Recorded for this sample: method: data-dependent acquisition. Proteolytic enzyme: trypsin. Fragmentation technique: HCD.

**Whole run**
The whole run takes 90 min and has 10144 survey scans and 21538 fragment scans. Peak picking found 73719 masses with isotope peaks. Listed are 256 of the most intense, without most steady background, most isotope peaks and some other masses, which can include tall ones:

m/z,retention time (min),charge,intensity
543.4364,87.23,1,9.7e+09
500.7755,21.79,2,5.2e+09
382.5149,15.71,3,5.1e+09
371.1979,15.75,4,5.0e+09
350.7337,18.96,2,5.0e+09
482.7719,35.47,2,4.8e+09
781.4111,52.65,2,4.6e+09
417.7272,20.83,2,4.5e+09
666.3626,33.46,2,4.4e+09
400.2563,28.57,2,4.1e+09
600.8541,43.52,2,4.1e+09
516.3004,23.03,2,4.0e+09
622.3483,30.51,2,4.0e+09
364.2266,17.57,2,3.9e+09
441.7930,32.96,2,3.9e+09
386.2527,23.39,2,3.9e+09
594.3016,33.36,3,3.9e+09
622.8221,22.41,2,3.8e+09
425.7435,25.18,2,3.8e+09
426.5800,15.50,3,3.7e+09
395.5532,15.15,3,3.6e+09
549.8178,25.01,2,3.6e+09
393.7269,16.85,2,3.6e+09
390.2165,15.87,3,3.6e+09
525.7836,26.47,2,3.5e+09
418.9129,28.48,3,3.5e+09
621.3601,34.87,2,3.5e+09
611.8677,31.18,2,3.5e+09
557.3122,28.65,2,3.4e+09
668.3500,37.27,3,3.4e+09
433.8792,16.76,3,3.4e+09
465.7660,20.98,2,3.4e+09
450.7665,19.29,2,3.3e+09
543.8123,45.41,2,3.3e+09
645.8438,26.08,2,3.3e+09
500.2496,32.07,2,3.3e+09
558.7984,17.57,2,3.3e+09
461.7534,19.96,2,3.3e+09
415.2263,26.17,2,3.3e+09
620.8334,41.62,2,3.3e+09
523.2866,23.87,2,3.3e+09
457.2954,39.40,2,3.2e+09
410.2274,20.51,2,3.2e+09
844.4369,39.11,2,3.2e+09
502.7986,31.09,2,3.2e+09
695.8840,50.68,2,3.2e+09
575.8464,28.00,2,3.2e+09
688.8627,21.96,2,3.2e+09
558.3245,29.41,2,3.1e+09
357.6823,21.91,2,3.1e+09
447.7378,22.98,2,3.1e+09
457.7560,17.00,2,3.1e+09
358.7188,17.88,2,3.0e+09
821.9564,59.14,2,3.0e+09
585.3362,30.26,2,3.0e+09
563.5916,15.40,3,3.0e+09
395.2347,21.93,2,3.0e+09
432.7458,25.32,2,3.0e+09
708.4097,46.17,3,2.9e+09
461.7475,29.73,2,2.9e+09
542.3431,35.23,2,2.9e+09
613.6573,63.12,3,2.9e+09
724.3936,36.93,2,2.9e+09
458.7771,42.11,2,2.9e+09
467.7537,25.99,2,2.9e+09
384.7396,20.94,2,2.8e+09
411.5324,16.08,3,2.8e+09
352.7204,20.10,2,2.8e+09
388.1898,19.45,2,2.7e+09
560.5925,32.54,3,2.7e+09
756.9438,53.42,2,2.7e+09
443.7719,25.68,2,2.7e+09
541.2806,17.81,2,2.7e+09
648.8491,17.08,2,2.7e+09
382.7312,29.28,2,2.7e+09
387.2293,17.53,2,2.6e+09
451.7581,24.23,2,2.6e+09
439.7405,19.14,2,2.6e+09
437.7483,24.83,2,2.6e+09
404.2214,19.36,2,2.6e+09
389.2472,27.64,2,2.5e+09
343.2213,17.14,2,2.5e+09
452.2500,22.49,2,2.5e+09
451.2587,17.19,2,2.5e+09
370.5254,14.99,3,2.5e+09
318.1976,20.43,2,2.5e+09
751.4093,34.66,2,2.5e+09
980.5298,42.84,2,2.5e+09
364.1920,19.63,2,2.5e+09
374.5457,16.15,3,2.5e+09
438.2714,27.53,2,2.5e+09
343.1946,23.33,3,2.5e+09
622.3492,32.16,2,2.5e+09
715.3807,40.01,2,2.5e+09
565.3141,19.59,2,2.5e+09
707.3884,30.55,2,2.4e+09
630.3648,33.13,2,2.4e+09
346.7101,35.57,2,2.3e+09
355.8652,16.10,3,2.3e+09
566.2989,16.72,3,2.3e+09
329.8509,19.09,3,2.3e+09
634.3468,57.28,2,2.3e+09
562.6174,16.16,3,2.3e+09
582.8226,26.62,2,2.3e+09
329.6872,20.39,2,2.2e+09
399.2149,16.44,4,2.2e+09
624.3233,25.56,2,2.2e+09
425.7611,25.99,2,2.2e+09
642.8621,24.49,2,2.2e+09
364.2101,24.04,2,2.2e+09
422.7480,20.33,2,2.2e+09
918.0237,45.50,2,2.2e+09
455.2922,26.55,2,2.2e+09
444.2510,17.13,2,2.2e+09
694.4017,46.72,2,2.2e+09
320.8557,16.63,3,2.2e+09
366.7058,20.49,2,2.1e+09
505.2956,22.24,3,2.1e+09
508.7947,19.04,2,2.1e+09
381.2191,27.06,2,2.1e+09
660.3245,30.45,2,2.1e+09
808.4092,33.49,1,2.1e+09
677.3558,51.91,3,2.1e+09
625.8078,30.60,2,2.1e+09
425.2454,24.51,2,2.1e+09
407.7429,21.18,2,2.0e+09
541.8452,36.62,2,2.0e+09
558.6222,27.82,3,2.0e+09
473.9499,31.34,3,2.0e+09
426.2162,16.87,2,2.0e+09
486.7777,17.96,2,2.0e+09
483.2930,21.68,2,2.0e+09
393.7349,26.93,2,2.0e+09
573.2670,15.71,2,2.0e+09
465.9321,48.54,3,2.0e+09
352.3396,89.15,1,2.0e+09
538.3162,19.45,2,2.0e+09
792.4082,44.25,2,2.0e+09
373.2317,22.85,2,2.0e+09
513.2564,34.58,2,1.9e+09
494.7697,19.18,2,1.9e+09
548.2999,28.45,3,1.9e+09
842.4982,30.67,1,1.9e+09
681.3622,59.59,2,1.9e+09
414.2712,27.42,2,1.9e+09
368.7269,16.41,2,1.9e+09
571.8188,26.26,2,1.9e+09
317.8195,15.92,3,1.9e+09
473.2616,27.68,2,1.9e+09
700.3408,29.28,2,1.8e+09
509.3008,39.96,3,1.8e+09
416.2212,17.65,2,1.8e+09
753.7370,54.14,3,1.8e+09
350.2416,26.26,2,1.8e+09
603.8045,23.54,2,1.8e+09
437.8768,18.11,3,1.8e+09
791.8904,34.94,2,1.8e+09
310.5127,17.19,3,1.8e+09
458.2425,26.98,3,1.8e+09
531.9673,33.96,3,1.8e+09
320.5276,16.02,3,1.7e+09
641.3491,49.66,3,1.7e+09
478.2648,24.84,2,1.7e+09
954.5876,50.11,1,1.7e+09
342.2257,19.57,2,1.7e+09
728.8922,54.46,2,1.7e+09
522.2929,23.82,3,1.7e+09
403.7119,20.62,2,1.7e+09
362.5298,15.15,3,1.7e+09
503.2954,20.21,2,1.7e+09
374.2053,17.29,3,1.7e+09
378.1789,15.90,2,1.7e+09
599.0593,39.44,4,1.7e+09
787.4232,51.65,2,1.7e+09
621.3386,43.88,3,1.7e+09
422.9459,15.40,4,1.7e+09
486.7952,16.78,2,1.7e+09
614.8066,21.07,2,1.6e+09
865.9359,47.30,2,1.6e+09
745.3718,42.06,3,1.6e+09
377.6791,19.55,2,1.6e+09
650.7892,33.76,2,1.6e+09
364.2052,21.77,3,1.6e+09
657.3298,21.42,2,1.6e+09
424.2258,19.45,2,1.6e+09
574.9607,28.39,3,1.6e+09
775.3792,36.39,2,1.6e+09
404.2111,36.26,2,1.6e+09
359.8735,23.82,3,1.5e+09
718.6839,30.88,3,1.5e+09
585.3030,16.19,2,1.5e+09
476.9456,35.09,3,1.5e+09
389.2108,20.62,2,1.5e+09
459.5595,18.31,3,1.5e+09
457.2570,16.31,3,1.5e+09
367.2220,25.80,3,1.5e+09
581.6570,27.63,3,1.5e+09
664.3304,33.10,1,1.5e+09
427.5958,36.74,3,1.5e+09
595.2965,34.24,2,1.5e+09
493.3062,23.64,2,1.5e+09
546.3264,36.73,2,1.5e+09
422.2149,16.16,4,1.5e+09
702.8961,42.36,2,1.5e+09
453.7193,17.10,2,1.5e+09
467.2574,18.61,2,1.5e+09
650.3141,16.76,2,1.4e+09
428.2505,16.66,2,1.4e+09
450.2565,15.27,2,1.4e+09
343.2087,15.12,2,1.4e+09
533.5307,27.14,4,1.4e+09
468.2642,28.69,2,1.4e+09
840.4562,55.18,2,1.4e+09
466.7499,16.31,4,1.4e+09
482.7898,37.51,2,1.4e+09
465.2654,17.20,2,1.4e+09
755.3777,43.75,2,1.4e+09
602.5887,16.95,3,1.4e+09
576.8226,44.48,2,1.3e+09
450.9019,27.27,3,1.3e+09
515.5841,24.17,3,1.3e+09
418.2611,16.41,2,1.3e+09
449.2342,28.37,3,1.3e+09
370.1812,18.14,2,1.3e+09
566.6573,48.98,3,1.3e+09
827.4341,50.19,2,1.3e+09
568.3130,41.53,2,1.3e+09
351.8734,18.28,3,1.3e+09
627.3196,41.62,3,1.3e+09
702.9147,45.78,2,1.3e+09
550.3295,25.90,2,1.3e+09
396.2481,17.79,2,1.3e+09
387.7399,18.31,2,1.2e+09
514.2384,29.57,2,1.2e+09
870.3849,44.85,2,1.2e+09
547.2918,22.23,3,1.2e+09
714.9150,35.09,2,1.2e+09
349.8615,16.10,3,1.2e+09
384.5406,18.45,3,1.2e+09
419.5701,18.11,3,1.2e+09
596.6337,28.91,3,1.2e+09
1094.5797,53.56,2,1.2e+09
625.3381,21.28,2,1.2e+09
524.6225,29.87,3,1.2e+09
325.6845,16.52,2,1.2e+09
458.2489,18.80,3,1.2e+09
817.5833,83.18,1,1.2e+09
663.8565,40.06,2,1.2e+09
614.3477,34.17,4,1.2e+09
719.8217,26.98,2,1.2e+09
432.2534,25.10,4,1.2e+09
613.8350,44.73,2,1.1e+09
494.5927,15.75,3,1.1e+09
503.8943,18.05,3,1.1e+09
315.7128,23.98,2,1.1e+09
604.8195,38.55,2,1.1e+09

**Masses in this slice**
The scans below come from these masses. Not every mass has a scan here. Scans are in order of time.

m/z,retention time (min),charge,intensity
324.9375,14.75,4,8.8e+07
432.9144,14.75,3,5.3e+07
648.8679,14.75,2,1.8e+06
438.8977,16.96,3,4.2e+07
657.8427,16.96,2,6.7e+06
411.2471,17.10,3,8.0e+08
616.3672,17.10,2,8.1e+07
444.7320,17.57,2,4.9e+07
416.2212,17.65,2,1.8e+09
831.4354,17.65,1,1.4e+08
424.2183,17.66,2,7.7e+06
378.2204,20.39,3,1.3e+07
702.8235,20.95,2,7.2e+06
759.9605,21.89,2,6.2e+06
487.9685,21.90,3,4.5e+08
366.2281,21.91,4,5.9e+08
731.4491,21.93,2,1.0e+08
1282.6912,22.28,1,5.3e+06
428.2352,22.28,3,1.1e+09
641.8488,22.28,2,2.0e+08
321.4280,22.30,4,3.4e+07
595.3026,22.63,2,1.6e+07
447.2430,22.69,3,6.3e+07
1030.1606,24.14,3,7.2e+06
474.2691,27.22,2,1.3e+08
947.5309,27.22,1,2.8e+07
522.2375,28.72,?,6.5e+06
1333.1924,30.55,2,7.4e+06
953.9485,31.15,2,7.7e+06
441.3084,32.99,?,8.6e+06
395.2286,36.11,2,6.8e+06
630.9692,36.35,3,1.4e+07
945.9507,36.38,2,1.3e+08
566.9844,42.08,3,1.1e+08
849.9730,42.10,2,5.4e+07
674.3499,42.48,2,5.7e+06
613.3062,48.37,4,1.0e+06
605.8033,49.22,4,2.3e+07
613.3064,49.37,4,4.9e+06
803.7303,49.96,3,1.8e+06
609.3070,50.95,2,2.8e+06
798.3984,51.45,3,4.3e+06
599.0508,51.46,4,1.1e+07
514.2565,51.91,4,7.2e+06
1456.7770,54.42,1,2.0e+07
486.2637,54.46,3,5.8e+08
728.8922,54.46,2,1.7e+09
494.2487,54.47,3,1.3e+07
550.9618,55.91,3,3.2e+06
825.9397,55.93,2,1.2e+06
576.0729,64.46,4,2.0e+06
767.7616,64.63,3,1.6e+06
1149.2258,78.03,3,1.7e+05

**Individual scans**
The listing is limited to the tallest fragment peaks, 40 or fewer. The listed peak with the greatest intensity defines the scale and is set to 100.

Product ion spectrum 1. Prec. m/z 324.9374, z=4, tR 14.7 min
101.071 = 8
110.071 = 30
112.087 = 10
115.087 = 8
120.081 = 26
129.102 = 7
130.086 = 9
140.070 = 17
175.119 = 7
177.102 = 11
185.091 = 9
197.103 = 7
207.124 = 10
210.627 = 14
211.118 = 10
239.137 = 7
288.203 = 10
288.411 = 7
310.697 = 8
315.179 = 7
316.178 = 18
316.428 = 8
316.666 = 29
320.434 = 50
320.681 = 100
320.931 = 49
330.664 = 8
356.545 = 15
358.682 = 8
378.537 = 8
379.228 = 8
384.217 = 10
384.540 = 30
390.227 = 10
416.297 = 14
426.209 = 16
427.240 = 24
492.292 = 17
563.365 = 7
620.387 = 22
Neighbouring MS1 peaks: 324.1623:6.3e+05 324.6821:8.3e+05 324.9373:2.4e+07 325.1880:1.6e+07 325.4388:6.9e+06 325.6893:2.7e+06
Labelled peaks:
ion	m/z
a1	101.071
H immonium	110.071
R-NH3 immonium	112.087
F immonium	120.081
y1-H2O	129.102
y1-NH3	130.086
y5²⁺	310.697
int(TGR)	315.179
p-H2O⁴⁺	320.434
p-NH3⁴⁺	320.681
p-NH3⁴⁺ 13C	320.931
b6-NH3²⁺	330.664
y9³⁺	356.545
b7-H2O²⁺	358.682
y6²⁺	379.228
y10³⁺	390.227
y3	416.297
b4-NH3	426.209
y4	563.365
y5	620.387
Peptide matches:
1. QTGRPHGFLRK - very strong

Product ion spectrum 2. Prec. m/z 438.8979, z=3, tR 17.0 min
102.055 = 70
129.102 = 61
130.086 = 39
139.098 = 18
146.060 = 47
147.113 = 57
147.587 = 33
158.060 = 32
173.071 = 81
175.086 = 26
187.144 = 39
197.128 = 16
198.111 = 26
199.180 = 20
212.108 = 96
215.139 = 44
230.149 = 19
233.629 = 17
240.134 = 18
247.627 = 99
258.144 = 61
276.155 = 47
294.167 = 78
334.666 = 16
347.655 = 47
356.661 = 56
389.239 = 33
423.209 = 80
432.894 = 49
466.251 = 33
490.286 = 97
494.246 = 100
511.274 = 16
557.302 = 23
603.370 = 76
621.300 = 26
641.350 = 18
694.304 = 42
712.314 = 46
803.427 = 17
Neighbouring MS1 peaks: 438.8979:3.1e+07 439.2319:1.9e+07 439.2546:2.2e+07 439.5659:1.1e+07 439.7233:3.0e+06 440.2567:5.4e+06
Labelled peaks:
ion	m/z
E immonium	102.055
y1-H2O	129.102
y1-NH3	130.086
y1	147.113
b2²⁺	147.587
int(IT-CO)	187.144
int(IT-H2O)	197.128
b3²⁺	212.108
int(IT)	215.139
b4²⁺	247.627
y2-H2O	258.144
y2	276.155
b2	294.167
b5-H2O²⁺	347.655
b5²⁺	356.661
y3	389.239
b3	423.209
p-H2O³⁺	432.894
a4	466.251
y4	490.286
b4	494.246
y5	603.370
b5-H2O	694.304
b5	712.314
y6-H2O	803.427
Peptide matches:
1. RHEAW[+31.9898]ITLEK - strong

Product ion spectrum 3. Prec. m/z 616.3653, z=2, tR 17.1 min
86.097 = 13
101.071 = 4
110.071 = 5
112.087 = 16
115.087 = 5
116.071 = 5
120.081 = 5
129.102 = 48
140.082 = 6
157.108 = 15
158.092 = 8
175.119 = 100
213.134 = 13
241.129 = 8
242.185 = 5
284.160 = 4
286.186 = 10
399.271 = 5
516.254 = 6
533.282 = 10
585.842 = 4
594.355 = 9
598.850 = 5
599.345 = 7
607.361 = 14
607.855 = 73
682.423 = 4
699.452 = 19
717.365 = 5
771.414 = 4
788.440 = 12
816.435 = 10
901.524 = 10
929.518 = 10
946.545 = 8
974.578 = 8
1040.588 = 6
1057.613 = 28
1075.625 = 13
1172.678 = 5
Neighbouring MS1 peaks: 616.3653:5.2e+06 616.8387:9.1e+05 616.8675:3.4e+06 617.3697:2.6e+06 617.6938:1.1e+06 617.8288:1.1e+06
Labelled peaks:
ion	m/z
L/I immonium	86.097
Q immonium	101.071
R-NH3 immonium	112.087
F immonium	120.081
y1-H2O	157.108
y1-NH3	158.092
y1	175.119
b2-NH3	241.129
int(LK)	242.185
int(PSV)	284.160
y2-NH3	286.186
y3-NH3	399.271
b4-NH3	516.254
b4	533.282
p-H2O²⁺	607.361
p-NH3²⁺	607.855
y6-NH3	682.423
y6	699.452
b6	717.365
a7	788.440
b7	816.435
a8	901.524
b8	929.518
y8	974.578
b9-NH3	1040.588
b9	1057.613
y9	1075.625
Peptide matches:
1. RTFQPSVLKR - very strong

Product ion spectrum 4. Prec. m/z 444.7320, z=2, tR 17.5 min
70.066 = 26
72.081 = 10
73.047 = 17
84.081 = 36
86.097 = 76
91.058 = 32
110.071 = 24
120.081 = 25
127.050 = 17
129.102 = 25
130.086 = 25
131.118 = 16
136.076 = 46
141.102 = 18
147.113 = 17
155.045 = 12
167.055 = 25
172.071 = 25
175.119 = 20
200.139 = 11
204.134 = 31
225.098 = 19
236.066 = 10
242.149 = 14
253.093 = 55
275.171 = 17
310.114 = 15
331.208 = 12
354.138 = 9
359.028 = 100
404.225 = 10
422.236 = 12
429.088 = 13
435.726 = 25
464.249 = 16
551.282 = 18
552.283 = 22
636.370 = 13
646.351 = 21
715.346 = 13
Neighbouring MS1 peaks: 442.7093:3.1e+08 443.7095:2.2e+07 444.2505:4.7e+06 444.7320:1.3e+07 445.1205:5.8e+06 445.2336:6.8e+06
Labelled peaks: nothing assigned
Peptide matches: not identified

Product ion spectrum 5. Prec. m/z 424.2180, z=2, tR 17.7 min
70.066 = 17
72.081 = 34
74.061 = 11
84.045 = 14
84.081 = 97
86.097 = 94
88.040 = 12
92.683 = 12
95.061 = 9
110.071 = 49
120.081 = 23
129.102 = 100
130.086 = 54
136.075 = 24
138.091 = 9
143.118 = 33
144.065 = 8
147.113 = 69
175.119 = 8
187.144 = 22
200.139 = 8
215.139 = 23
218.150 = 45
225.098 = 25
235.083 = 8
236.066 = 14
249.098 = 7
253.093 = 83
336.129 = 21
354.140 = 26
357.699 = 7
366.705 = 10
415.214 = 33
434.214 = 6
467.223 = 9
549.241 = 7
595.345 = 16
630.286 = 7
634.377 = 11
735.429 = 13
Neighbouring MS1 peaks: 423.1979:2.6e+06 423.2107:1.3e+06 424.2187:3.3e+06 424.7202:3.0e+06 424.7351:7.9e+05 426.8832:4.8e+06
Labelled peaks: nothing assigned
Peptide matches: no reliable match

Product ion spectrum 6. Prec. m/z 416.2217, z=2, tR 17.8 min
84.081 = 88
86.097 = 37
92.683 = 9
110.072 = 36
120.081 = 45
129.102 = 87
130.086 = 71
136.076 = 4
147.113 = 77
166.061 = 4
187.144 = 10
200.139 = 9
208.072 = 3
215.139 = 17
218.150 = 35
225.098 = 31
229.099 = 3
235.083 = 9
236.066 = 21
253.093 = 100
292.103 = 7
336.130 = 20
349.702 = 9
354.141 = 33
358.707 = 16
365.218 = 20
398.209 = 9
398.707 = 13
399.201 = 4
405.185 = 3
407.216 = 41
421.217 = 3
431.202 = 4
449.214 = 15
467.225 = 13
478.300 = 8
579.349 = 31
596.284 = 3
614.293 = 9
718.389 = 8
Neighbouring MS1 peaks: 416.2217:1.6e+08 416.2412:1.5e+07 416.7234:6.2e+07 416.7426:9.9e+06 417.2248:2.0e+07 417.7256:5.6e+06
Labelled peaks:
ion	m/z
K-NH3 immonium	84.081
L/I immonium	86.097
H immonium	110.072
F immonium	120.081
y1-H2O	129.102
y1-NH3	130.086
y1	147.113
int(TL-CO)	187.144
y2-H2O	200.139
int(TL)	215.139
y2	218.150
a2	225.098
b2-H2O	235.083
b2	253.093
b3-H2O	336.130
y6-H2O²⁺	349.702
b3	354.141
y6²⁺	358.707
y3	365.218
p-H2O²⁺	407.216
b4-H2O	449.214
b4	467.225
y4	478.300
y5	579.349
b5-H2O	596.284
b5	614.293
Peptide matches:
1. DHTLFAK - very strong

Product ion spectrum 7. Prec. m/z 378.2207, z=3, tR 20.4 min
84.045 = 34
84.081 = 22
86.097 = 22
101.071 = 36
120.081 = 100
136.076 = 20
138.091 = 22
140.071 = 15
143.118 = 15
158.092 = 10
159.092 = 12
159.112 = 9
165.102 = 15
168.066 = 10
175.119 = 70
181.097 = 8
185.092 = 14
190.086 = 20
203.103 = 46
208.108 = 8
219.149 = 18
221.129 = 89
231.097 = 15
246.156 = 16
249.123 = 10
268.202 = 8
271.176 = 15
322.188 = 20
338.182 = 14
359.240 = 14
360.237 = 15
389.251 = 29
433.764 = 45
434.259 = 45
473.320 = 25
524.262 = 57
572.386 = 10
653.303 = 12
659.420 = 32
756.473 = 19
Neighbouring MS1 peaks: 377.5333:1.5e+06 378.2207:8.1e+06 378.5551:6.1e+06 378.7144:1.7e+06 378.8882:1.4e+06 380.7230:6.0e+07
Labelled peaks:
ion	m/z
Q-NH3 immonium	84.045
L/I immonium	86.097
Q immonium	101.071
F immonium	120.081
y1-NH3	158.092
y1	175.119
int(PS)	185.092
a2	221.129
b2	249.123
y2	360.237
y7-H2O²⁺	433.764
y7-NH3²⁺	434.259
y3	473.320
y4	572.386
y5	659.420
y6	756.473
Peptide matches:
1. TFQPSVLK[+57.0215]R - strong

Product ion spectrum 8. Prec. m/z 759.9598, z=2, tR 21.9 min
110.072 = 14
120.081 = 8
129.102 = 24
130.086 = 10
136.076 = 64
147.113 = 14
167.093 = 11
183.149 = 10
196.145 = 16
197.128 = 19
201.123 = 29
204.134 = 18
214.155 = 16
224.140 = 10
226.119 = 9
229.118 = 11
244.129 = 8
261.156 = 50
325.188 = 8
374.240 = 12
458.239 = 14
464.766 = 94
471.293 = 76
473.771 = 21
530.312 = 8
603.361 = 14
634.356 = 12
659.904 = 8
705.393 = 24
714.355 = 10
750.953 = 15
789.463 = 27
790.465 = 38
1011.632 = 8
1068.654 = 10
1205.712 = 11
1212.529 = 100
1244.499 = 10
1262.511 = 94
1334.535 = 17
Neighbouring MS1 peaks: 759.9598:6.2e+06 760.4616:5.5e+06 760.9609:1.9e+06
Labelled peaks: nothing assigned
Peptide matches: no reliable match

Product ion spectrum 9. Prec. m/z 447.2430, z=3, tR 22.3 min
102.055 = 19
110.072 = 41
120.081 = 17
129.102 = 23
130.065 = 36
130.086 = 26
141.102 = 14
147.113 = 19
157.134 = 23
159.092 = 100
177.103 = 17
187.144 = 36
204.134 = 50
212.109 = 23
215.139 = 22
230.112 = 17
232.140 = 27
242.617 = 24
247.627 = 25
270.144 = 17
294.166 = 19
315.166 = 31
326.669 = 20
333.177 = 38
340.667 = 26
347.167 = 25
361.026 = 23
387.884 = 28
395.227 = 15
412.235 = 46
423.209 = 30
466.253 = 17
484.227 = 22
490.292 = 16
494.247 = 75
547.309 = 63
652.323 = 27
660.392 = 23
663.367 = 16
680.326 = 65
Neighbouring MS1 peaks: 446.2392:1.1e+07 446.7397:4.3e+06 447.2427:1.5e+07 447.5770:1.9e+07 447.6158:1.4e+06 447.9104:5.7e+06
Against scan 2, this peptide measures about 25.04 Da heavier. The peaks in common include that scan's b2, b3, b3²⁺, b4, b4²⁺ and y1.
Labelled peaks:
ion	m/z
E immonium	102.055
H immonium	110.072
y1-H2O	129.102
y1-NH3	130.086
y1	147.113
W immonium	159.092
int(IT-CO)	187.144
b3²⁺	212.109
int(IT)	215.139
b4²⁺	247.627
b2	294.166
y2-H2O	315.166
y2	333.177
b5²⁺	340.667
b3	423.209
a4	466.253
b4	494.247
y4	547.309
y5	660.392
b5	680.326
Peptide matches:
1. RHEAWITLE[+57.0215]K - moderate

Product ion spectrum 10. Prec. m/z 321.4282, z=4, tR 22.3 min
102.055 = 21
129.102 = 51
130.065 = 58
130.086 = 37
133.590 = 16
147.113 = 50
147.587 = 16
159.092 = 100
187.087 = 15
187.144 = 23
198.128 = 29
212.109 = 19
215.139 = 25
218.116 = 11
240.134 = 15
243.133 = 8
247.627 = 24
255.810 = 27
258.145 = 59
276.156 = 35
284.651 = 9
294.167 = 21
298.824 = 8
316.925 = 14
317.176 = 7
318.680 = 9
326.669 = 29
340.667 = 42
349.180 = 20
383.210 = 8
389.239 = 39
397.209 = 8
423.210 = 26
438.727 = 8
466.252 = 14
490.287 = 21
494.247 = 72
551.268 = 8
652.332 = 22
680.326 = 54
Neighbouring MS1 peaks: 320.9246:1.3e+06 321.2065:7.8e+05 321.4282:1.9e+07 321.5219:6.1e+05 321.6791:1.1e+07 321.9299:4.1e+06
Against scan 2, the neutral mass is about 31.99 Da lighter. Recurring here: scan 2's b3, b3²⁺, b4, b4²⁺, y1, y2, y3 and y4. Shifted by that mass, divided by the ion's charge: scan 2's b5 to 680.326, b5²⁺ to 340.667.
Labelled peaks:
ion	m/z
E immonium	102.055
y1-H2O	129.102
y1-NH3	130.086
y1	147.113
b2²⁺	147.587
W immonium	159.092
int(IT-CO)	187.144
b3²⁺	212.109
int(IT)	215.139
int(LE)	243.133
b4²⁺	247.627
y2-H2O	258.145
y2	276.156
b2	294.167
b7³⁺	298.824
p-H2O⁴⁺	316.925
p-H2O⁴⁺ 13C	317.176
b5²⁺	340.667
y3	389.239
b6²⁺	397.209
b3	423.210
b7-H2O²⁺	438.727
a4	466.252
y4	490.287
b4	494.247
a5	652.332
b5	680.326
Peptide matches:
1. RHEAWITLEK - very strong

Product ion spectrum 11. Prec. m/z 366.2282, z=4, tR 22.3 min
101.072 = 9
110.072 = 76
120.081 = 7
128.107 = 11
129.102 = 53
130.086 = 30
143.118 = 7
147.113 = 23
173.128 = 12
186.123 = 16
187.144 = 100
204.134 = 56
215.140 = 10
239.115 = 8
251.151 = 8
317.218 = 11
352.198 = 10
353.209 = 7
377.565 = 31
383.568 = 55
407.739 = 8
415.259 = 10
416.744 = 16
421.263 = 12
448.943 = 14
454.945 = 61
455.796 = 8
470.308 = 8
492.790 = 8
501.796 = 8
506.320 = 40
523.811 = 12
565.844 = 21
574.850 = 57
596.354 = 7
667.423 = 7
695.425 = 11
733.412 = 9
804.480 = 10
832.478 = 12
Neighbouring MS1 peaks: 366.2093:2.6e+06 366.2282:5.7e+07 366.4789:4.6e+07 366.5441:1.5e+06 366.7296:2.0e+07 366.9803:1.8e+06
Labelled peaks:
ion	m/z
H immonium	110.072
y1-H2O	129.102
y1-NH3	130.086
y1	147.113
a2	173.128
y2-H2O	186.123
int(TI-CO)	187.144
y2	204.134
int(TI)	215.140
int(HT)	239.115
int(IH)	251.151
y3	317.218
int(TIH)	352.198
y11³⁺	383.568
y12³⁺	421.263
y13³⁺	454.945
y9²⁺	455.796
y10²⁺	506.320
b10²⁺	523.811
y11-H2O²⁺	565.844
y11²⁺	574.850
Peptide matches:
1. VTIHTARPGIVIGK - very strong

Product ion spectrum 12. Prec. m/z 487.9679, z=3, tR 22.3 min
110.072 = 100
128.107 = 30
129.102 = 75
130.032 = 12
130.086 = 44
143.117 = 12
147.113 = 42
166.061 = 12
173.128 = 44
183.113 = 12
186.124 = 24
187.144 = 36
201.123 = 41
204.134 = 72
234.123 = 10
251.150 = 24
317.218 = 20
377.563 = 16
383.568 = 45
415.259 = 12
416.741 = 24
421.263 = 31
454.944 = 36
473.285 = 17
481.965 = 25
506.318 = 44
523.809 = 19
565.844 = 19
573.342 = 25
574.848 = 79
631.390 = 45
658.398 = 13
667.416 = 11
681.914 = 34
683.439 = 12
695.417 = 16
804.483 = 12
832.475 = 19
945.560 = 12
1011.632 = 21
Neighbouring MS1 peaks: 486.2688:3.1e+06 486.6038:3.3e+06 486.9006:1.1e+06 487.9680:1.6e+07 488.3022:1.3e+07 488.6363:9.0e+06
The same neutral mass as scan 11, in a different charge state and at about the same time. Recurring here: that scan's y1, y2, y3, y10²⁺, y11²⁺, y11³⁺, y12³⁺ and y13³⁺.
Labelled peaks:
ion	m/z
H immonium	110.072
y1-H2O	129.102
y1-NH3	130.086
y1	147.113
a2	173.128
b2-H2O	183.113
y2-H2O	186.124
b2	201.123
y2	204.134
int(IH)	251.150
y3	317.218
y11³⁺	383.568
y12³⁺	421.263
y13³⁺	454.944
p-H2O³⁺	481.965
y10²⁺	506.318
b10²⁺	523.809
y11-H2O²⁺	565.844
b11²⁺	573.342
y11²⁺	574.848
y12²⁺	631.390
b13²⁺	658.398
y13²⁺	681.914
y7	683.439
y10	1011.632
Peptide matches:
1. VTIHTARPGIVIGK - very strong

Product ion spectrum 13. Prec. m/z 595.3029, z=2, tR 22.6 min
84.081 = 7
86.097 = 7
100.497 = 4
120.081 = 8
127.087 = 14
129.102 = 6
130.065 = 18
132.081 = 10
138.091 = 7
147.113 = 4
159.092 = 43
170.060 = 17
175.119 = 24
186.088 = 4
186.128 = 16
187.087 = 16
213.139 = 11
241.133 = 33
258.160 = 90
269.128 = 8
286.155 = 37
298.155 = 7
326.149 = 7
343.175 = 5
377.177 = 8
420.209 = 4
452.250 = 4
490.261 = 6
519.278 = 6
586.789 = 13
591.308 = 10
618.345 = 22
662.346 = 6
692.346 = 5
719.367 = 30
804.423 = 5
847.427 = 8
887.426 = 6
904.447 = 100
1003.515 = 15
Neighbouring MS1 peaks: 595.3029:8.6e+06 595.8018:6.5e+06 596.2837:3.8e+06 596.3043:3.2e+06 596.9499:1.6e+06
Labelled peaks:
ion	m/z
L/I immonium	86.097
W immonium	159.092
y1	175.119
int(GQ)	186.088
a2	258.160
b2	286.155
b3	343.175
y3	377.177
y4	490.261
p-NH3²⁺	586.789
y5	591.308
y6	662.346
y7	719.367
y8	847.427
y9-NH3	887.426
y9	904.447
y10	1003.515
Peptide matches:
1. WVGQGATISDR - very strong

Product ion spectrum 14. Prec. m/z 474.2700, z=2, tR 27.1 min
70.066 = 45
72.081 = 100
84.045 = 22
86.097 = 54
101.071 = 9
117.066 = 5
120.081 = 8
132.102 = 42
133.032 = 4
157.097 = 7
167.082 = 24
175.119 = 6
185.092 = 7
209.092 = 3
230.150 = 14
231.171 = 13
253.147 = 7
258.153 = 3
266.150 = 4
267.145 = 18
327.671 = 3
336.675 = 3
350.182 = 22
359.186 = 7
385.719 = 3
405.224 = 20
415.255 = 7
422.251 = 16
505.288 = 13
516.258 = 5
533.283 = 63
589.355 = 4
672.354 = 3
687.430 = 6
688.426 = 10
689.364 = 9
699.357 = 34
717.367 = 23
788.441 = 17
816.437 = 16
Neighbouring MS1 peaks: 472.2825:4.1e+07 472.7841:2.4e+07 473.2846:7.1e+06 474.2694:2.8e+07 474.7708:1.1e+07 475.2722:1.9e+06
Against scan 3, the neutral mass is about 284.19 Da lighter. Recurring here: scan 3's b4, b6 and b7. Shifted by that mass: scan 3's y6 to 415.255 (y4 here).
Labelled peaks:
ion	m/z
P immonium	70.066
V immonium	72.081
Q-NH3 immonium	84.045
L/I immonium	86.097
Q immonium	101.071
F immonium	120.081
y1	132.102
int(PS-CO)	157.097
int(PS-H2O)	167.082
int(PS)	185.092
y2	231.171
b2	258.153
b4²⁺	267.145
b6-H2O²⁺	350.182
b6²⁺	359.186
b3	405.224
y4	415.255
a4	505.288
b4-NH3	516.258
b4	533.283
b6-H2O	699.357
b6	717.367
a7	788.441
b7	816.437
Peptide matches:
1. RTFQPSVL - strong

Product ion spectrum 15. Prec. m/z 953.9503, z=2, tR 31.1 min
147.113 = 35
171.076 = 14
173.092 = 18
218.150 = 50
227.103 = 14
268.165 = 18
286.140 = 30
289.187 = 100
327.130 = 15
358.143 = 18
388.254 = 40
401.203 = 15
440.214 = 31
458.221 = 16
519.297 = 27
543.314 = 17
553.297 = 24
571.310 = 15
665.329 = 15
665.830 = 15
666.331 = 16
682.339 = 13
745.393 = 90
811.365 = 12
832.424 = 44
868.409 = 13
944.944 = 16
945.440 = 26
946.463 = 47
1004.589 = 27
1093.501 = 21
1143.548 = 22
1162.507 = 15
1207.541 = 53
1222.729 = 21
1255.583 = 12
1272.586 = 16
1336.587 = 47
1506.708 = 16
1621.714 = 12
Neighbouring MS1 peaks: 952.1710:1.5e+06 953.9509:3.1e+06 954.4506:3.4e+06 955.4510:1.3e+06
Labelled peaks:
ion	m/z
y1	147.113
b2	173.092
y2	218.150
int(PE)	227.103
b3-H2O	268.165
int(IDG)	286.140
y3	289.187
int(PEM)	358.143
y4	388.254
b4	401.203
b5-H2O	440.214
b5	458.221
y5	519.297
a6	543.314
b6-H2O	553.297
b6	571.310
b7-H2O	682.339
y7	745.393
y15²⁺	811.365
y8	832.424
p-H2O²⁺	944.944
p-NH3²⁺	945.440
y9	946.463
y10	1093.501
y11-CH4SO	1143.548
b11	1162.507
y11	1207.541
y12-CH4SO	1272.586
y12	1336.587
y14	1506.708
y15	1621.714
Peptide matches:
1. ATIDGLENM[+15.9949]NSPEMVAAK - very strong

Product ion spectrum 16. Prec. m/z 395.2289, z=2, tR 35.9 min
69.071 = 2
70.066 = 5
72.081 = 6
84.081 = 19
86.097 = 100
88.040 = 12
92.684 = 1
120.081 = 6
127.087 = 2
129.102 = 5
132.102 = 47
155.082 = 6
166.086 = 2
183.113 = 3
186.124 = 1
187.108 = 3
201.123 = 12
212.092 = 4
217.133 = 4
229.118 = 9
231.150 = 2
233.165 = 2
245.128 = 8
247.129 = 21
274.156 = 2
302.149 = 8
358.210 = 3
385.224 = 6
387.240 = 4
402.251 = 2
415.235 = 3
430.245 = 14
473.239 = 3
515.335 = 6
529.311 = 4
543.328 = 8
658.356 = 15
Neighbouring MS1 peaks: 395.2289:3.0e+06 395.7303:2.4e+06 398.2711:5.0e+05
Labelled peaks:
ion	m/z
P immonium	70.066
K-NH3 immonium	84.081
L/I immonium	86.097
D immonium	88.040
F immonium	120.081
int(GP-CO)	127.087
y1	132.102
int(GP)	155.082
b2	186.124
int(PF-CO)	217.133
y2-H2O	229.118
int(PF)	245.128
y2	247.129
int(GPF)	302.149
int(PFI)	358.210
a4	402.251
int(GPFI)	415.235
b4	430.245
int(PFID)	473.239
a5	515.335
b5	543.328
b6	658.356
Peptide matches:
1. KGPFIDL - strong

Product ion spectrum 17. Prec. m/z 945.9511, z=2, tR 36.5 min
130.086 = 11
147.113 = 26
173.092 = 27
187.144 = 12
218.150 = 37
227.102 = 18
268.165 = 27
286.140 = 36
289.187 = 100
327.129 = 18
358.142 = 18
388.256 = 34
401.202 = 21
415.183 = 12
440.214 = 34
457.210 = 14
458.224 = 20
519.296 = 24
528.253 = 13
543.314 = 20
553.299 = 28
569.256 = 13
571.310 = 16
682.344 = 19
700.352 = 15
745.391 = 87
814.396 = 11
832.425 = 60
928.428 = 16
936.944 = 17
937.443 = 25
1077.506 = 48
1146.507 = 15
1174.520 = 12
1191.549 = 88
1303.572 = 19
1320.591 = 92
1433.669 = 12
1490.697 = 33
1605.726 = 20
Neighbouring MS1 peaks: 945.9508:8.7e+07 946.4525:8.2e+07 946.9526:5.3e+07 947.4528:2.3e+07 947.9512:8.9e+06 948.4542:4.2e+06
Relative to scan 15, this peptide measures about 16.00 Da lighter. Shared peaks include scan 15's b6, y1, y2, y3, y4, y5, y7 and y8. Shifted by that mass: that scan's b11 to 1146.507, y10 to 1077.506, y11 to 1191.549, y12 to 1320.591, y14 to 1490.697.
Labelled peaks:
ion	m/z
y1-NH3	130.086
y1	147.113
b2	173.092
y2	218.150
int(PE)	227.102
b3-H2O	268.165
int(IDG)	286.140
y3	289.187
int(PEM)	358.142
y4	388.256
b4	401.202
int(DGLE)	415.183
b5-H2O	440.214
int(PEMV)	457.210
b5	458.224
y5	519.296
a6	543.314
b6-H2O	553.299
b6	571.310
b7-H2O	682.344
b7	700.352
y7	745.391
b8	814.396
y8	832.425
p-H2O²⁺	936.944
p-NH3²⁺	937.443
y10	1077.506
b11	1146.507
y11-NH3	1174.520
y11	1191.549
y12-NH3	1303.572
y12	1320.591
y13	1433.669
y14	1490.697
y15	1605.726
Peptide matches:
1. ATIDGLENMNSPEMVAAK - very strong

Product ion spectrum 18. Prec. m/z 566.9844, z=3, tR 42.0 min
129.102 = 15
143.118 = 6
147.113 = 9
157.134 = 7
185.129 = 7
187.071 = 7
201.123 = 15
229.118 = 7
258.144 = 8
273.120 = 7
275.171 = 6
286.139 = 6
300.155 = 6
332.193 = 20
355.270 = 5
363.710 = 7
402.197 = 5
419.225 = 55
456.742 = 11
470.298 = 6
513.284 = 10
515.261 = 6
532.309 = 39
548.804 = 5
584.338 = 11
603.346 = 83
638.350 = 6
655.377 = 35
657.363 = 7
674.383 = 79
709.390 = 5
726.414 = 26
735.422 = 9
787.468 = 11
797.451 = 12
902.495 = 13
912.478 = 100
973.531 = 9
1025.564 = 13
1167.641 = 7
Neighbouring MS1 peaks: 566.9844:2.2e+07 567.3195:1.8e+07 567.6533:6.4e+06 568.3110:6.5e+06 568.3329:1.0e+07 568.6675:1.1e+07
Labelled peaks:
ion	m/z
y1-H2O	129.102
y1	147.113
int(LA-CO)	157.134
int(LA)	185.129
int(AD)	187.071
int(IS)	201.123
int(LD)	229.118
y2-NH3	258.144
int(SGQ)	273.120
y2	275.171
int(ADL)	300.155
y3	332.193
b3	355.270
b7²⁺	363.710
y4-NH3	402.197
y4	419.225
b9²⁺	456.742
b4	470.298
b10²⁺	513.284
y5	532.309
b11²⁺	548.804
b5	584.338
y6	603.346
b6-NH3	638.350
b6	655.377
y7-NH3	657.363
y7	674.383
b7-NH3	709.390
b7	726.414
y8	787.468
b8	797.451
y9	902.495
b9	912.478
y10	973.531
b10	1025.564
b12	1167.641
Peptide matches:
1. KLLDNAAADLAAISGQK - very strong

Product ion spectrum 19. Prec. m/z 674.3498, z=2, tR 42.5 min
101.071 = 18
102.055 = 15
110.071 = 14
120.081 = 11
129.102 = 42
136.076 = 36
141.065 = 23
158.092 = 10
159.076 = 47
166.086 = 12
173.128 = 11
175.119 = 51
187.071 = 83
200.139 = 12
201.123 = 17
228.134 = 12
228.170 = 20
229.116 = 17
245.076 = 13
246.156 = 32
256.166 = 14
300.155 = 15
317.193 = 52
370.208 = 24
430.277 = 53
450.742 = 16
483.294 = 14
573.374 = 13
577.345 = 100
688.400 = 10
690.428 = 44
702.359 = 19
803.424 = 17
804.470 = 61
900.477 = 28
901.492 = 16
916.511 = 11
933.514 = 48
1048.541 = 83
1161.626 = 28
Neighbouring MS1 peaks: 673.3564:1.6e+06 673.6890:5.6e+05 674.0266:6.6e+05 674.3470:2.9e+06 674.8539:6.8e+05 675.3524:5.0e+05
Labelled peaks:
ion	m/z
E immonium	102.055
F immonium	120.081
y1-NH3	158.092
a2	159.076
y1	175.119
b2	187.071
int(NL-CO)	200.139
int(LD-CO)	201.123
int(NL)	228.134
int(LD)	229.116
int(DE)	245.076
y2	246.156
int(LAA)	256.166
b3	300.155
y3	317.193
y4	430.277
y5	577.345
y6	690.428
y7	804.470
y8	933.514
y9	1048.541
y10	1161.626
Peptide matches:
1. GELDENLFLAAR - very strong

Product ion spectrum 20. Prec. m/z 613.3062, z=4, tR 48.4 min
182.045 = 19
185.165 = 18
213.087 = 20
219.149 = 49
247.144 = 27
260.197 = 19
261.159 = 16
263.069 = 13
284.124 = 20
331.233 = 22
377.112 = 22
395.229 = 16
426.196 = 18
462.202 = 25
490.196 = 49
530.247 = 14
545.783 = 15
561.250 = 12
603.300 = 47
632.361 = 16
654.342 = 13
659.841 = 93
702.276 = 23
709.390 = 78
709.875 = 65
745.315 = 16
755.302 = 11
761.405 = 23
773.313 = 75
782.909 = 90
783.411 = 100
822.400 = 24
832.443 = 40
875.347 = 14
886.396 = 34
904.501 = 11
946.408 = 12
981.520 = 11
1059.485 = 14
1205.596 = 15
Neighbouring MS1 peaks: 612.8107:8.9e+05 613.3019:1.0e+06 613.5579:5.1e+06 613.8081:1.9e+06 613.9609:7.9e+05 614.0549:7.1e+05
Labelled peaks:
ion	m/z
int(PD)	213.087
int(FV-CO)	219.149
int(FV)	247.144
y2	260.197
int(LF)	261.159
b2	263.069
int(PDA)	284.124
y3	331.233
b4	377.112
b5-CH4SO	426.196
a5	462.202
b5	490.196
y9²⁺	545.783
y10²⁺	603.300
y17³⁺	654.342
y11²⁺	659.841
b7	702.276
a8	745.315
b8-H2O	755.302
b8	773.313
y13²⁺	782.909
y13²⁺ 13C	783.411
b9-CH4SO	822.400
b9	886.396
y7	904.501
y10	1205.596
Peptide matches:
1. DM[+15.9949]GGLPDALFVIDADHEH[+57.0215]IAIK - very weak
2. DM[+15.9949]GGLPDALFVIDADH[+57.0215]EHIAIK - very weak
3. DM[+15.9949]GGLPDALFVIDADHE[+57.0215]HIAIK - very weak
Positional isomers that this scan does not fully resolve.

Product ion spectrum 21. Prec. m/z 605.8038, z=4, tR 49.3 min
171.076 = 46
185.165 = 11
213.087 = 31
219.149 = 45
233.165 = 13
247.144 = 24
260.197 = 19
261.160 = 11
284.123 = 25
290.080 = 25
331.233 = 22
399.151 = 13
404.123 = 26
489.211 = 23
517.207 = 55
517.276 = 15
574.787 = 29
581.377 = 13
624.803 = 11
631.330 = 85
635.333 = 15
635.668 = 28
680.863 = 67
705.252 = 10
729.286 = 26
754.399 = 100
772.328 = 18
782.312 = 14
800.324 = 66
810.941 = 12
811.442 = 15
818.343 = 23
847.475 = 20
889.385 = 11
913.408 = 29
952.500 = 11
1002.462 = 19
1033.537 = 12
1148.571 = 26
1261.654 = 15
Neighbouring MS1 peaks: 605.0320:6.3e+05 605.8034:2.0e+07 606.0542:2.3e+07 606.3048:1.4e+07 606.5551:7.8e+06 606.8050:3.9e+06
Labelled peaks:
ion	m/z
int(PD)	213.087
int(FV-CO)	219.149
int(LF-CO)	233.165
int(FV)	247.144
y2	260.197
int(LF)	261.160
int(PDA)	284.123
b2	290.080
y3	331.233
b4	404.123
a5	489.211
b5	517.207
y9²⁺	517.276
y10²⁺	574.787
y5	581.377
y11²⁺	631.330
y17³⁺	635.333
y17³⁺ 13C	635.668
y12²⁺	680.863
b7	729.286
y13²⁺	754.399
a8	772.328
b8-H2O	782.312
b8	800.324
y14²⁺	810.941
y14²⁺ 13C	811.442
y7	847.475
b9	913.408
y17²⁺	952.500
y9	1033.537
y10	1148.571
y11	1261.654
Peptide matches:
1. [+43.0058]-DMGGLPDALFVIDADHEHIAIK - moderate

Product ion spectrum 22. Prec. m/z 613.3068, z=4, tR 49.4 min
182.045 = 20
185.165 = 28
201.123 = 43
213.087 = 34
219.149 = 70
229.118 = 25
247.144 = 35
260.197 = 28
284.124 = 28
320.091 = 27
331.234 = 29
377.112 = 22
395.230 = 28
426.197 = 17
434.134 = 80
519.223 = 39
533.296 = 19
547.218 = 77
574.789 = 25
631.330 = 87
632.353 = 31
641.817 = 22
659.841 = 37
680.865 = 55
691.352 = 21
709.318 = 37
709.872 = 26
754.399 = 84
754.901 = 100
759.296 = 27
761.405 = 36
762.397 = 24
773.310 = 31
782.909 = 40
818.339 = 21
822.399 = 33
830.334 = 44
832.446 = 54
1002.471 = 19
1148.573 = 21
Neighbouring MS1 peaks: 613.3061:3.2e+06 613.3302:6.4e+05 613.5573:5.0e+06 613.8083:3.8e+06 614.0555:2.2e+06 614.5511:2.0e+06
Labelled peaks:
ion	m/z
y2	260.197
int(PDA)	284.124
b2	320.091
y3	331.234
b3	377.112
b4	434.134
a5	519.223
b5	547.218
y10²⁺	574.789
y11²⁺	631.330
y12²⁺	680.865
y13²⁺	754.399
y13²⁺ 13C	754.901
b7	759.296
b8	830.334
y10	1148.573
Peptide matches:
1. [+57.0215]-DM[+15.9949]GGLPDALFVIDADHEHIAIK - moderate
2. D[+57.0215]M[+15.9949]GGLPDALFVIDADHEHIAIK - very weak
Positional isomers that this scan does not fully resolve.

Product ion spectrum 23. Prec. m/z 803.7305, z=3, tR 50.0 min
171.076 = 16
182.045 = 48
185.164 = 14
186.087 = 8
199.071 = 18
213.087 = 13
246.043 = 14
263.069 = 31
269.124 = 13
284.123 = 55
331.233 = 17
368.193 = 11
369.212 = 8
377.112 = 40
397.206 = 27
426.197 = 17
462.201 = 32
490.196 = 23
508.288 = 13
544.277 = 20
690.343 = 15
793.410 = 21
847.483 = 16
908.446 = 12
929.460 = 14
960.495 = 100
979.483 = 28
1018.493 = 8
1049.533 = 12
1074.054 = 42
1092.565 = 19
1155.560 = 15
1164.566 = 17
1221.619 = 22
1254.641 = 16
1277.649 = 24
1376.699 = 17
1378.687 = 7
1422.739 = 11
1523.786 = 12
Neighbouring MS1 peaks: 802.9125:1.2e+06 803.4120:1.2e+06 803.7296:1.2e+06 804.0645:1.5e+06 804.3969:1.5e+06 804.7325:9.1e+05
Labelled peaks:
ion	m/z
b2-CH4SO	199.071
b2	263.069
int(PDA)	284.123
y3	331.233
b4	377.112
int(LPDA)	397.206
b5-CH4SO	426.197
a5	462.201
b5	490.196
int(PDALF)	544.277
y17²⁺	960.495
y9	1049.533
y20²⁺	1074.054
y10	1164.566
y11	1277.649
y12	1376.699
y13	1523.786
Peptide matches:
1. DM[+15.9949]GGLPDALFVIDADH[+15.9949]EHIAIK - very weak
2. DM[+15.9949]GGLPDALFVIDADHEH[+15.9949]IAIK - very weak
Positional isomers that this scan does not fully resolve.

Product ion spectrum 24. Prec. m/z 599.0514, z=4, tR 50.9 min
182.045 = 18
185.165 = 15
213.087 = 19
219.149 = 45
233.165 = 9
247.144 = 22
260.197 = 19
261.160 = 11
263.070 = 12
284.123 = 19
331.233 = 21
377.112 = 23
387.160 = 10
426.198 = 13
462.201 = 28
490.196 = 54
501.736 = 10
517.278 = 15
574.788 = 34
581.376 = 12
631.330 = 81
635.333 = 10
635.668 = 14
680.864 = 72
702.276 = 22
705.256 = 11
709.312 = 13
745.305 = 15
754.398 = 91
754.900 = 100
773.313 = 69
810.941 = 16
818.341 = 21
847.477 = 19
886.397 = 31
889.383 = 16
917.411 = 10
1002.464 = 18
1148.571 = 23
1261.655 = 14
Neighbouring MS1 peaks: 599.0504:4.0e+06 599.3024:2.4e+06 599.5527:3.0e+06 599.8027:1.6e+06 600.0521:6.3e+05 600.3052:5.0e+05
Labelled peaks:
ion	m/z
int(PD)	213.087
int(FV-CO)	219.149
int(LF-CO)	233.165
int(FV)	247.144
y2	260.197
int(LF)	261.160
b2	263.070
int(PDA)	284.123
y3	331.233
b4	377.112
b5-CH4SO	426.198
a5	462.201
b5	490.196
y9²⁺	517.278
y10²⁺	574.788
y5	581.376
y11²⁺	631.330
y17³⁺	635.333
y17³⁺ 13C	635.668
y12²⁺	680.864
b7	702.276
b8-CH4SO	709.312
y13²⁺	754.398
y13²⁺ 13C	754.900
b8	773.313
y14²⁺	810.941
y7	847.477
b9	886.397
y10	1148.571
y11	1261.655
Peptide matches:
1. DM[+15.9949]GGLPDALFVIDADHEHIAIK - very strong

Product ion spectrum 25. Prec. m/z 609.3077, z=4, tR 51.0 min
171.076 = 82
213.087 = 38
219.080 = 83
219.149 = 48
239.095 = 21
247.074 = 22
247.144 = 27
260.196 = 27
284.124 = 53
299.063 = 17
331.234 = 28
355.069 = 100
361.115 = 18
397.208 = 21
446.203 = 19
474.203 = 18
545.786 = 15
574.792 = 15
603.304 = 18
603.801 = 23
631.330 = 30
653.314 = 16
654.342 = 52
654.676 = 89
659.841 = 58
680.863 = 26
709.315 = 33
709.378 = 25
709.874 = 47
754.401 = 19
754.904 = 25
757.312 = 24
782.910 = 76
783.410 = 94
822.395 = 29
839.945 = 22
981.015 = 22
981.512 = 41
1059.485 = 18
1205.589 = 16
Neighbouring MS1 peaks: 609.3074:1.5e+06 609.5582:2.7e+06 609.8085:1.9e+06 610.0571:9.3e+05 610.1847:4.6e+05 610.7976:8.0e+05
Labelled peaks:
ion	m/z
a2	219.080
b2	247.074
y2	260.196
int(PDA)	284.124
y3	331.234
b4	361.115
int(LPDA)	397.208
a5	446.203
b5	474.203
y9²⁺	545.786
y10²⁺	603.304
y10²⁺ 13C	603.801
y17³⁺	654.342
y17³⁺ 13C	654.676
y11²⁺	659.841
y12²⁺	709.378
b8	757.312
y13²⁺	782.910
y13²⁺ 13C	783.410
y17²⁺	981.015
y17²⁺ 13C	981.512
y10	1205.589
Peptide matches:
1. DMGGLPDALFVIDADHEH[+57.0215]IAIK - very weak
2. DMGGLPDALFVIDADH[+57.0215]EHIAIK - very weak
3. DMGGLPDALFVIDADHE[+57.0215]HIAIK - very weak
4. DMGGLPDALFVIDAD[+57.0215]HEHIAIK - very weak
Positional isomers that this scan does not fully resolve.

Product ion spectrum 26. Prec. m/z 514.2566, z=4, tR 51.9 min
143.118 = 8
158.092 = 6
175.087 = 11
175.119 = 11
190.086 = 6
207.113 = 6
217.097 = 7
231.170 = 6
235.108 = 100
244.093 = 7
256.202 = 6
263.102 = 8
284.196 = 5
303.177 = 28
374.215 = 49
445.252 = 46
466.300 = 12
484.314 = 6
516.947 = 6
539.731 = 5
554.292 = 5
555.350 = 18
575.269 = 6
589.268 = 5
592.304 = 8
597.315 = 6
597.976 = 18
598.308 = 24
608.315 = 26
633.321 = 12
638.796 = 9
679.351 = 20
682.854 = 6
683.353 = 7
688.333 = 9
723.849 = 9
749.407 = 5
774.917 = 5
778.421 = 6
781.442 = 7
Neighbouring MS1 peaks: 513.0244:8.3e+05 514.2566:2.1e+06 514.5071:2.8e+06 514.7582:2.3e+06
Labelled peaks: nothing assigned
Peptide matches: not identified

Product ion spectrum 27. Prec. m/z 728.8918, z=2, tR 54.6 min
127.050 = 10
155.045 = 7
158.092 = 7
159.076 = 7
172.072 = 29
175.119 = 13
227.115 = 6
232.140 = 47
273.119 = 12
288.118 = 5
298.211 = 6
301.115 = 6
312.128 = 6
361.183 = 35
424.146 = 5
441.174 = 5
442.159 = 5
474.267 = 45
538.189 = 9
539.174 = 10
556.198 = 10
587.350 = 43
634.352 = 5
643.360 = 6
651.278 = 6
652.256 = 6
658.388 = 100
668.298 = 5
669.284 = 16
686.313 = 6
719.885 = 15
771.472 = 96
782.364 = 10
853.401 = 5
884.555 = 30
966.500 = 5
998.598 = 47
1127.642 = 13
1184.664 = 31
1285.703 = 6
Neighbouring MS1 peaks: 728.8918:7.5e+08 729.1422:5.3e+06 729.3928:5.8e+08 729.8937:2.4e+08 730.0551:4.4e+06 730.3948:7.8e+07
Labelled peaks:
ion	m/z
b2-NH3	155.045
y1-NH3	158.092
int(TG)	159.076
b2	172.072
y1	175.119
y2	232.140
b3	273.119
int(TGE)	288.118
int(LLA)	298.211
int(GEN)	301.115
b4-H2O	312.128
y3	361.183
b5-H2O	441.174
b5-NH3	442.159
y4	474.267
b6-NH3	556.198
y5	587.350
y12-H2O²⁺	634.352
y12²⁺	643.360
y6	658.388
b7-H2O	668.298
b7-NH3	669.284
b7	686.313
p-H2O²⁺	719.885
y7	771.472
b8-NH3	782.364
b9-NH3	853.401
y8	884.555
y9	998.598
y10	1127.642
y11	1184.664
y12	1285.703
Peptide matches:
1. GNTGENLLALLEGR - very strong

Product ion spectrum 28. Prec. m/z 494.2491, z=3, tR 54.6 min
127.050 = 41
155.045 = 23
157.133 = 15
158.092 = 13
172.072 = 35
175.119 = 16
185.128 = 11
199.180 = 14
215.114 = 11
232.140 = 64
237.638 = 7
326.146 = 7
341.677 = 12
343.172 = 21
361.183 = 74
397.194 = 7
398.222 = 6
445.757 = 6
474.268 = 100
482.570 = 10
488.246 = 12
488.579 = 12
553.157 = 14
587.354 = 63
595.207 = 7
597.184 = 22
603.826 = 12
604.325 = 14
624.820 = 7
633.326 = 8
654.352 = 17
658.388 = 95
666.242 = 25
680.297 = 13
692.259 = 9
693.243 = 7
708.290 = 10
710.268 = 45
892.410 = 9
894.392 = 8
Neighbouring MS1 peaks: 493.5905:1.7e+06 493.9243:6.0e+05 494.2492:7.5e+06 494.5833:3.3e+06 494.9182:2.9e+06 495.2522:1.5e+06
Against scan 27, the neutral mass is about 23.96 Da heavier. The peaks in common include scan 27's b2, y1, y2, y3, y4, y5 and y6. Shifted by that mass: that scan's b7 to 710.268.
Labelled peaks:
ion	m/z
b2-NH3	155.045
int(LA-CO)	157.133
y1-NH3	158.092
b2	172.072
y1	175.119
int(LA)	185.128
y2-NH3	215.114
y2	232.140
y4²⁺	237.638
y3-H2O	343.172
y3	361.183
y4	474.268
p-H2O³⁺	488.246
p-H2O³⁺ 13C	488.579
y5	587.354
b6	597.184
y6	658.388
b7-H2O	692.259
b7-NH3	693.243
b7	710.268
b9	894.392
Peptide matches:
1. GNTGENLLALLEGR with an aluminium ion in place of three protons (+23.958 Da) (unlocalised) - strong

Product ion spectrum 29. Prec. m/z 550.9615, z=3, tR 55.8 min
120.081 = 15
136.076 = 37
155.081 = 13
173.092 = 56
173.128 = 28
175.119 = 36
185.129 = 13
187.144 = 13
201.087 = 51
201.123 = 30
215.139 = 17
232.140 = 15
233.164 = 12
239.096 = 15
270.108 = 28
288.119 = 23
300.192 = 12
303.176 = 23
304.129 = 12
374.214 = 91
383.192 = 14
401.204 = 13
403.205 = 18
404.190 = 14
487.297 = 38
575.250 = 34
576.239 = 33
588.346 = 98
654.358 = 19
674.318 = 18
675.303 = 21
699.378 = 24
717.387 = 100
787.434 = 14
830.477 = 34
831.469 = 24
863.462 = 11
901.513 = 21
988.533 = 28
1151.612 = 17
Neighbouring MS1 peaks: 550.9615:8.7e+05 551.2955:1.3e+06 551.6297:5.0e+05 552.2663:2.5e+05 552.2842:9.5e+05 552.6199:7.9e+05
Labelled peaks:
ion	m/z
Y immonium	136.076
a2	173.092
int(SI-CO)	173.128
y1	175.119
int(AL)	185.129
int(TL-CO)	187.144
b2	201.087
int(SI)	201.123
int(TL)	215.139
b3-H2O	270.108
b3	288.119
int(SIV)	300.192
y2	303.176
y3	374.214
b4-H2O	383.192
b4	401.204
y4	487.297
y5	588.346
y6-H2O	699.378
y6	717.387
y7	830.477
y8	901.513
y9	988.533
y10	1151.612
Peptide matches:
1. AESIVYSALETLAQR - very strong

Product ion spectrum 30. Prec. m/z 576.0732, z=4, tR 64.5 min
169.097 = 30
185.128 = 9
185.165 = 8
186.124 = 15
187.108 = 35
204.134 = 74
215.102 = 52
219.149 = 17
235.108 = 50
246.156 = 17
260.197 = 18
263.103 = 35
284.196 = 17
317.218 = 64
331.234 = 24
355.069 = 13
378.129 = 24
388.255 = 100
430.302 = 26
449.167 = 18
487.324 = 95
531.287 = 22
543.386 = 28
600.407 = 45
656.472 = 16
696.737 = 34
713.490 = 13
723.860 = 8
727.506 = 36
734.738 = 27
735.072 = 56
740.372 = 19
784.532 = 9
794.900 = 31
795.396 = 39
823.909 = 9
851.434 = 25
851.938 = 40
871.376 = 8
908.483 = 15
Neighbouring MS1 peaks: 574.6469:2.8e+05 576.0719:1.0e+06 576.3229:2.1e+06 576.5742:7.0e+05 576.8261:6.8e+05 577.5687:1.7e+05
Labelled peaks: nothing assigned
Peptide matches: unassigned

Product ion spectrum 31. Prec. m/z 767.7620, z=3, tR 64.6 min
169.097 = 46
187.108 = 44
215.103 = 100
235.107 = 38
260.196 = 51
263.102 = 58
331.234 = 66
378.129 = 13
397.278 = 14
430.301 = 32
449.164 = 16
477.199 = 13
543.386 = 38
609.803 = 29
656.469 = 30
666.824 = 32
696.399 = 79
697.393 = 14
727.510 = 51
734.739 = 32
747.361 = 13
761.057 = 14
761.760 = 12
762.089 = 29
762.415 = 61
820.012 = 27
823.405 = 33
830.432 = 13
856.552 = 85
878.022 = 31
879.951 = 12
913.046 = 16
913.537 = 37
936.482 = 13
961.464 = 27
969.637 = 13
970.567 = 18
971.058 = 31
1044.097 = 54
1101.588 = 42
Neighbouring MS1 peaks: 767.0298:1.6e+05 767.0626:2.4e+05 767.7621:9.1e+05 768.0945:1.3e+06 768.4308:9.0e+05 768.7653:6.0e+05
Labelled peaks:
ion	m/z
a2	187.108
b2	215.103
int(DF-CO)	235.107
y2	260.196
int(DF)	263.102
y3	331.234
int(DFD)	378.129
int(ALLV)	397.278
y4	430.301
int(DFDA)	449.164
b4	477.199
y5	543.386
b10²⁺	609.803
y6	656.469
b11²⁺	666.824
y18³⁺	696.399
y7	727.510
y19³⁺	734.739
p-H2O³⁺	761.760
p-NH3³⁺	762.089
y14²⁺	820.012
b14²⁺	823.405
y8	856.552
b15²⁺	879.951
y16²⁺	913.046
b16²⁺	936.482
b8	961.464
y9	969.637
y17²⁺	970.567
y18²⁺	1044.097
y19²⁺	1101.588
Peptide matches:
1. VDFDADK[+57.0215]LKENLEALLVALK - weak
2. VDFDADKLK[+57.0215]ENLEALLVALK - very weak
3. VDFDADKLKE[+57.0215]NLEALLVALK - very weak
Positional isomers that this scan does not fully resolve.

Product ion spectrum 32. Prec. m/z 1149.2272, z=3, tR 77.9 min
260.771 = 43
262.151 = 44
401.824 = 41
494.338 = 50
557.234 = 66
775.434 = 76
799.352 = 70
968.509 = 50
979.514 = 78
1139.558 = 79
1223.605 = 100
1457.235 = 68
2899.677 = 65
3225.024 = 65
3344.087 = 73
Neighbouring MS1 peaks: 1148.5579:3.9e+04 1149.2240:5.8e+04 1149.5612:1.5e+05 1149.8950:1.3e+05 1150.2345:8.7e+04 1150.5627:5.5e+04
Labelled peaks:
ion	m/z
y2	262.151
b5	557.234
y7	775.434
b7	799.352
y9	979.514
b10	1139.558
y11	1223.605
Peptide matches:
1. [+57.0215]-NAQGELEIQVGDEVDVALDAVEDGFGETLLSR - very weak
2. [+57.0215]-NAQGEIEIQVGDEVDVALDAVEDGFGETLLSR - very weak
Leucine and isoleucine cannot be told apart here.

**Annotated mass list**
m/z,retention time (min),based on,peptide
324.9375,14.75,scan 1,QTGRPHGFLRK
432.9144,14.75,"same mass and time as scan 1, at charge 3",QTGRPHGFLRK
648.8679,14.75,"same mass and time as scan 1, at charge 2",QTGRPHGFLRK
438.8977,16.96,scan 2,RHEAW[+31.9898]ITLEK
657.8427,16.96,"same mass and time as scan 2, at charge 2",RHEAW[+31.9898]ITLEK
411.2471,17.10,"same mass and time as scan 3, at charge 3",RTFQPSVLKR
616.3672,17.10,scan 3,RTFQPSVLKR
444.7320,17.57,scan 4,not assigned
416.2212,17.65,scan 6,DHTLFAK
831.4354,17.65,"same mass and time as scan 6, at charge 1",DHTLFAK
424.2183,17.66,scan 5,not assigned
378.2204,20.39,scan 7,TFQPSVLK[+57.0215]R
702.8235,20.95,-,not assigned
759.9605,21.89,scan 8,not assigned
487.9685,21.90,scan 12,VTIHTARPGIVIGK
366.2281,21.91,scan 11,VTIHTARPGIVIGK
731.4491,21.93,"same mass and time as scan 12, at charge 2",VTIHTARPGIVIGK
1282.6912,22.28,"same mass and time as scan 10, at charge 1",RHEAWITLEK
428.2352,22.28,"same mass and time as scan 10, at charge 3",RHEAWITLEK
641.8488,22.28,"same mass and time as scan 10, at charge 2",RHEAWITLEK
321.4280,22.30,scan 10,RHEAWITLEK
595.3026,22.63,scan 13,WVGQGATISDR
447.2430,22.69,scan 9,RHEAWITLE[+57.0215]K (uncertain)
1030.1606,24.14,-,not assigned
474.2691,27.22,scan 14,RTFQPSVL
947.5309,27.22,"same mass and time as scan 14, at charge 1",RTFQPSVL
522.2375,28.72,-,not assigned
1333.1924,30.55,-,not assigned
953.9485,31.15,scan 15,ATIDGLENM[+15.9949]NSPEMVAAK
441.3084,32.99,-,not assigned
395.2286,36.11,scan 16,KGPFIDL
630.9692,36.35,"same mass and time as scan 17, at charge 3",ATIDGLENMNSPEMVAAK
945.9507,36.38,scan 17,ATIDGLENMNSPEMVAAK
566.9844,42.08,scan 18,KLLDNAAADLAAISGQK
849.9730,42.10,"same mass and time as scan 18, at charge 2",KLLDNAAADLAAISGQK
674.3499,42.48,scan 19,GELDENLFLAAR
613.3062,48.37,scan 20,DM[+15.9949]GGLPDALFVIDADHEH[+57.0215]IAIK (only a guess)
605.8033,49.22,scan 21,[+43.0058]-DMGGLPDALFVIDADHEHIAIK (uncertain)
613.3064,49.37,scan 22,[+57.0215]-DM[+15.9949]GGLPDALFVIDADHEHIAIK (site uncertain)
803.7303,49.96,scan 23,DM[+15.9949]GGLPDALFVIDADH[+15.9949]EHIAIK (only a guess)
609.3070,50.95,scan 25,DMGGLPDALFVIDADHEH[+57.0215]IAIK (only a guess)
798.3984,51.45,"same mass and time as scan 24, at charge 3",DM[+15.9949]GGLPDALFVIDADHEHIAIK
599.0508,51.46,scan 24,DM[+15.9949]GGLPDALFVIDADHEHIAIK
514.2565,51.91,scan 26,not assigned
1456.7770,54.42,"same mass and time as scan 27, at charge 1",GNTGENLLALLEGR
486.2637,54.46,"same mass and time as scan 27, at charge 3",GNTGENLLALLEGR
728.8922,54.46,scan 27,GNTGENLLALLEGR
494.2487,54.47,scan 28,"GNTGENLLALLEGR, carrying an aluminium ion in place of three protons (+23.958 Da) at an undetermined site"
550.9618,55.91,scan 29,AESIVYSALETLAQR
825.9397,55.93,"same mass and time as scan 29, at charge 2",AESIVYSALETLAQR
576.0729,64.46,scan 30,not assigned
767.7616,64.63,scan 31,VDFDADK[+57.0215]LKENLEALLVALK (uncertain)
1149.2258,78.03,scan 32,[+57.0215]-NAQGELEIQVGDEVDVALDAVEDGFGETLLSR (only a guess)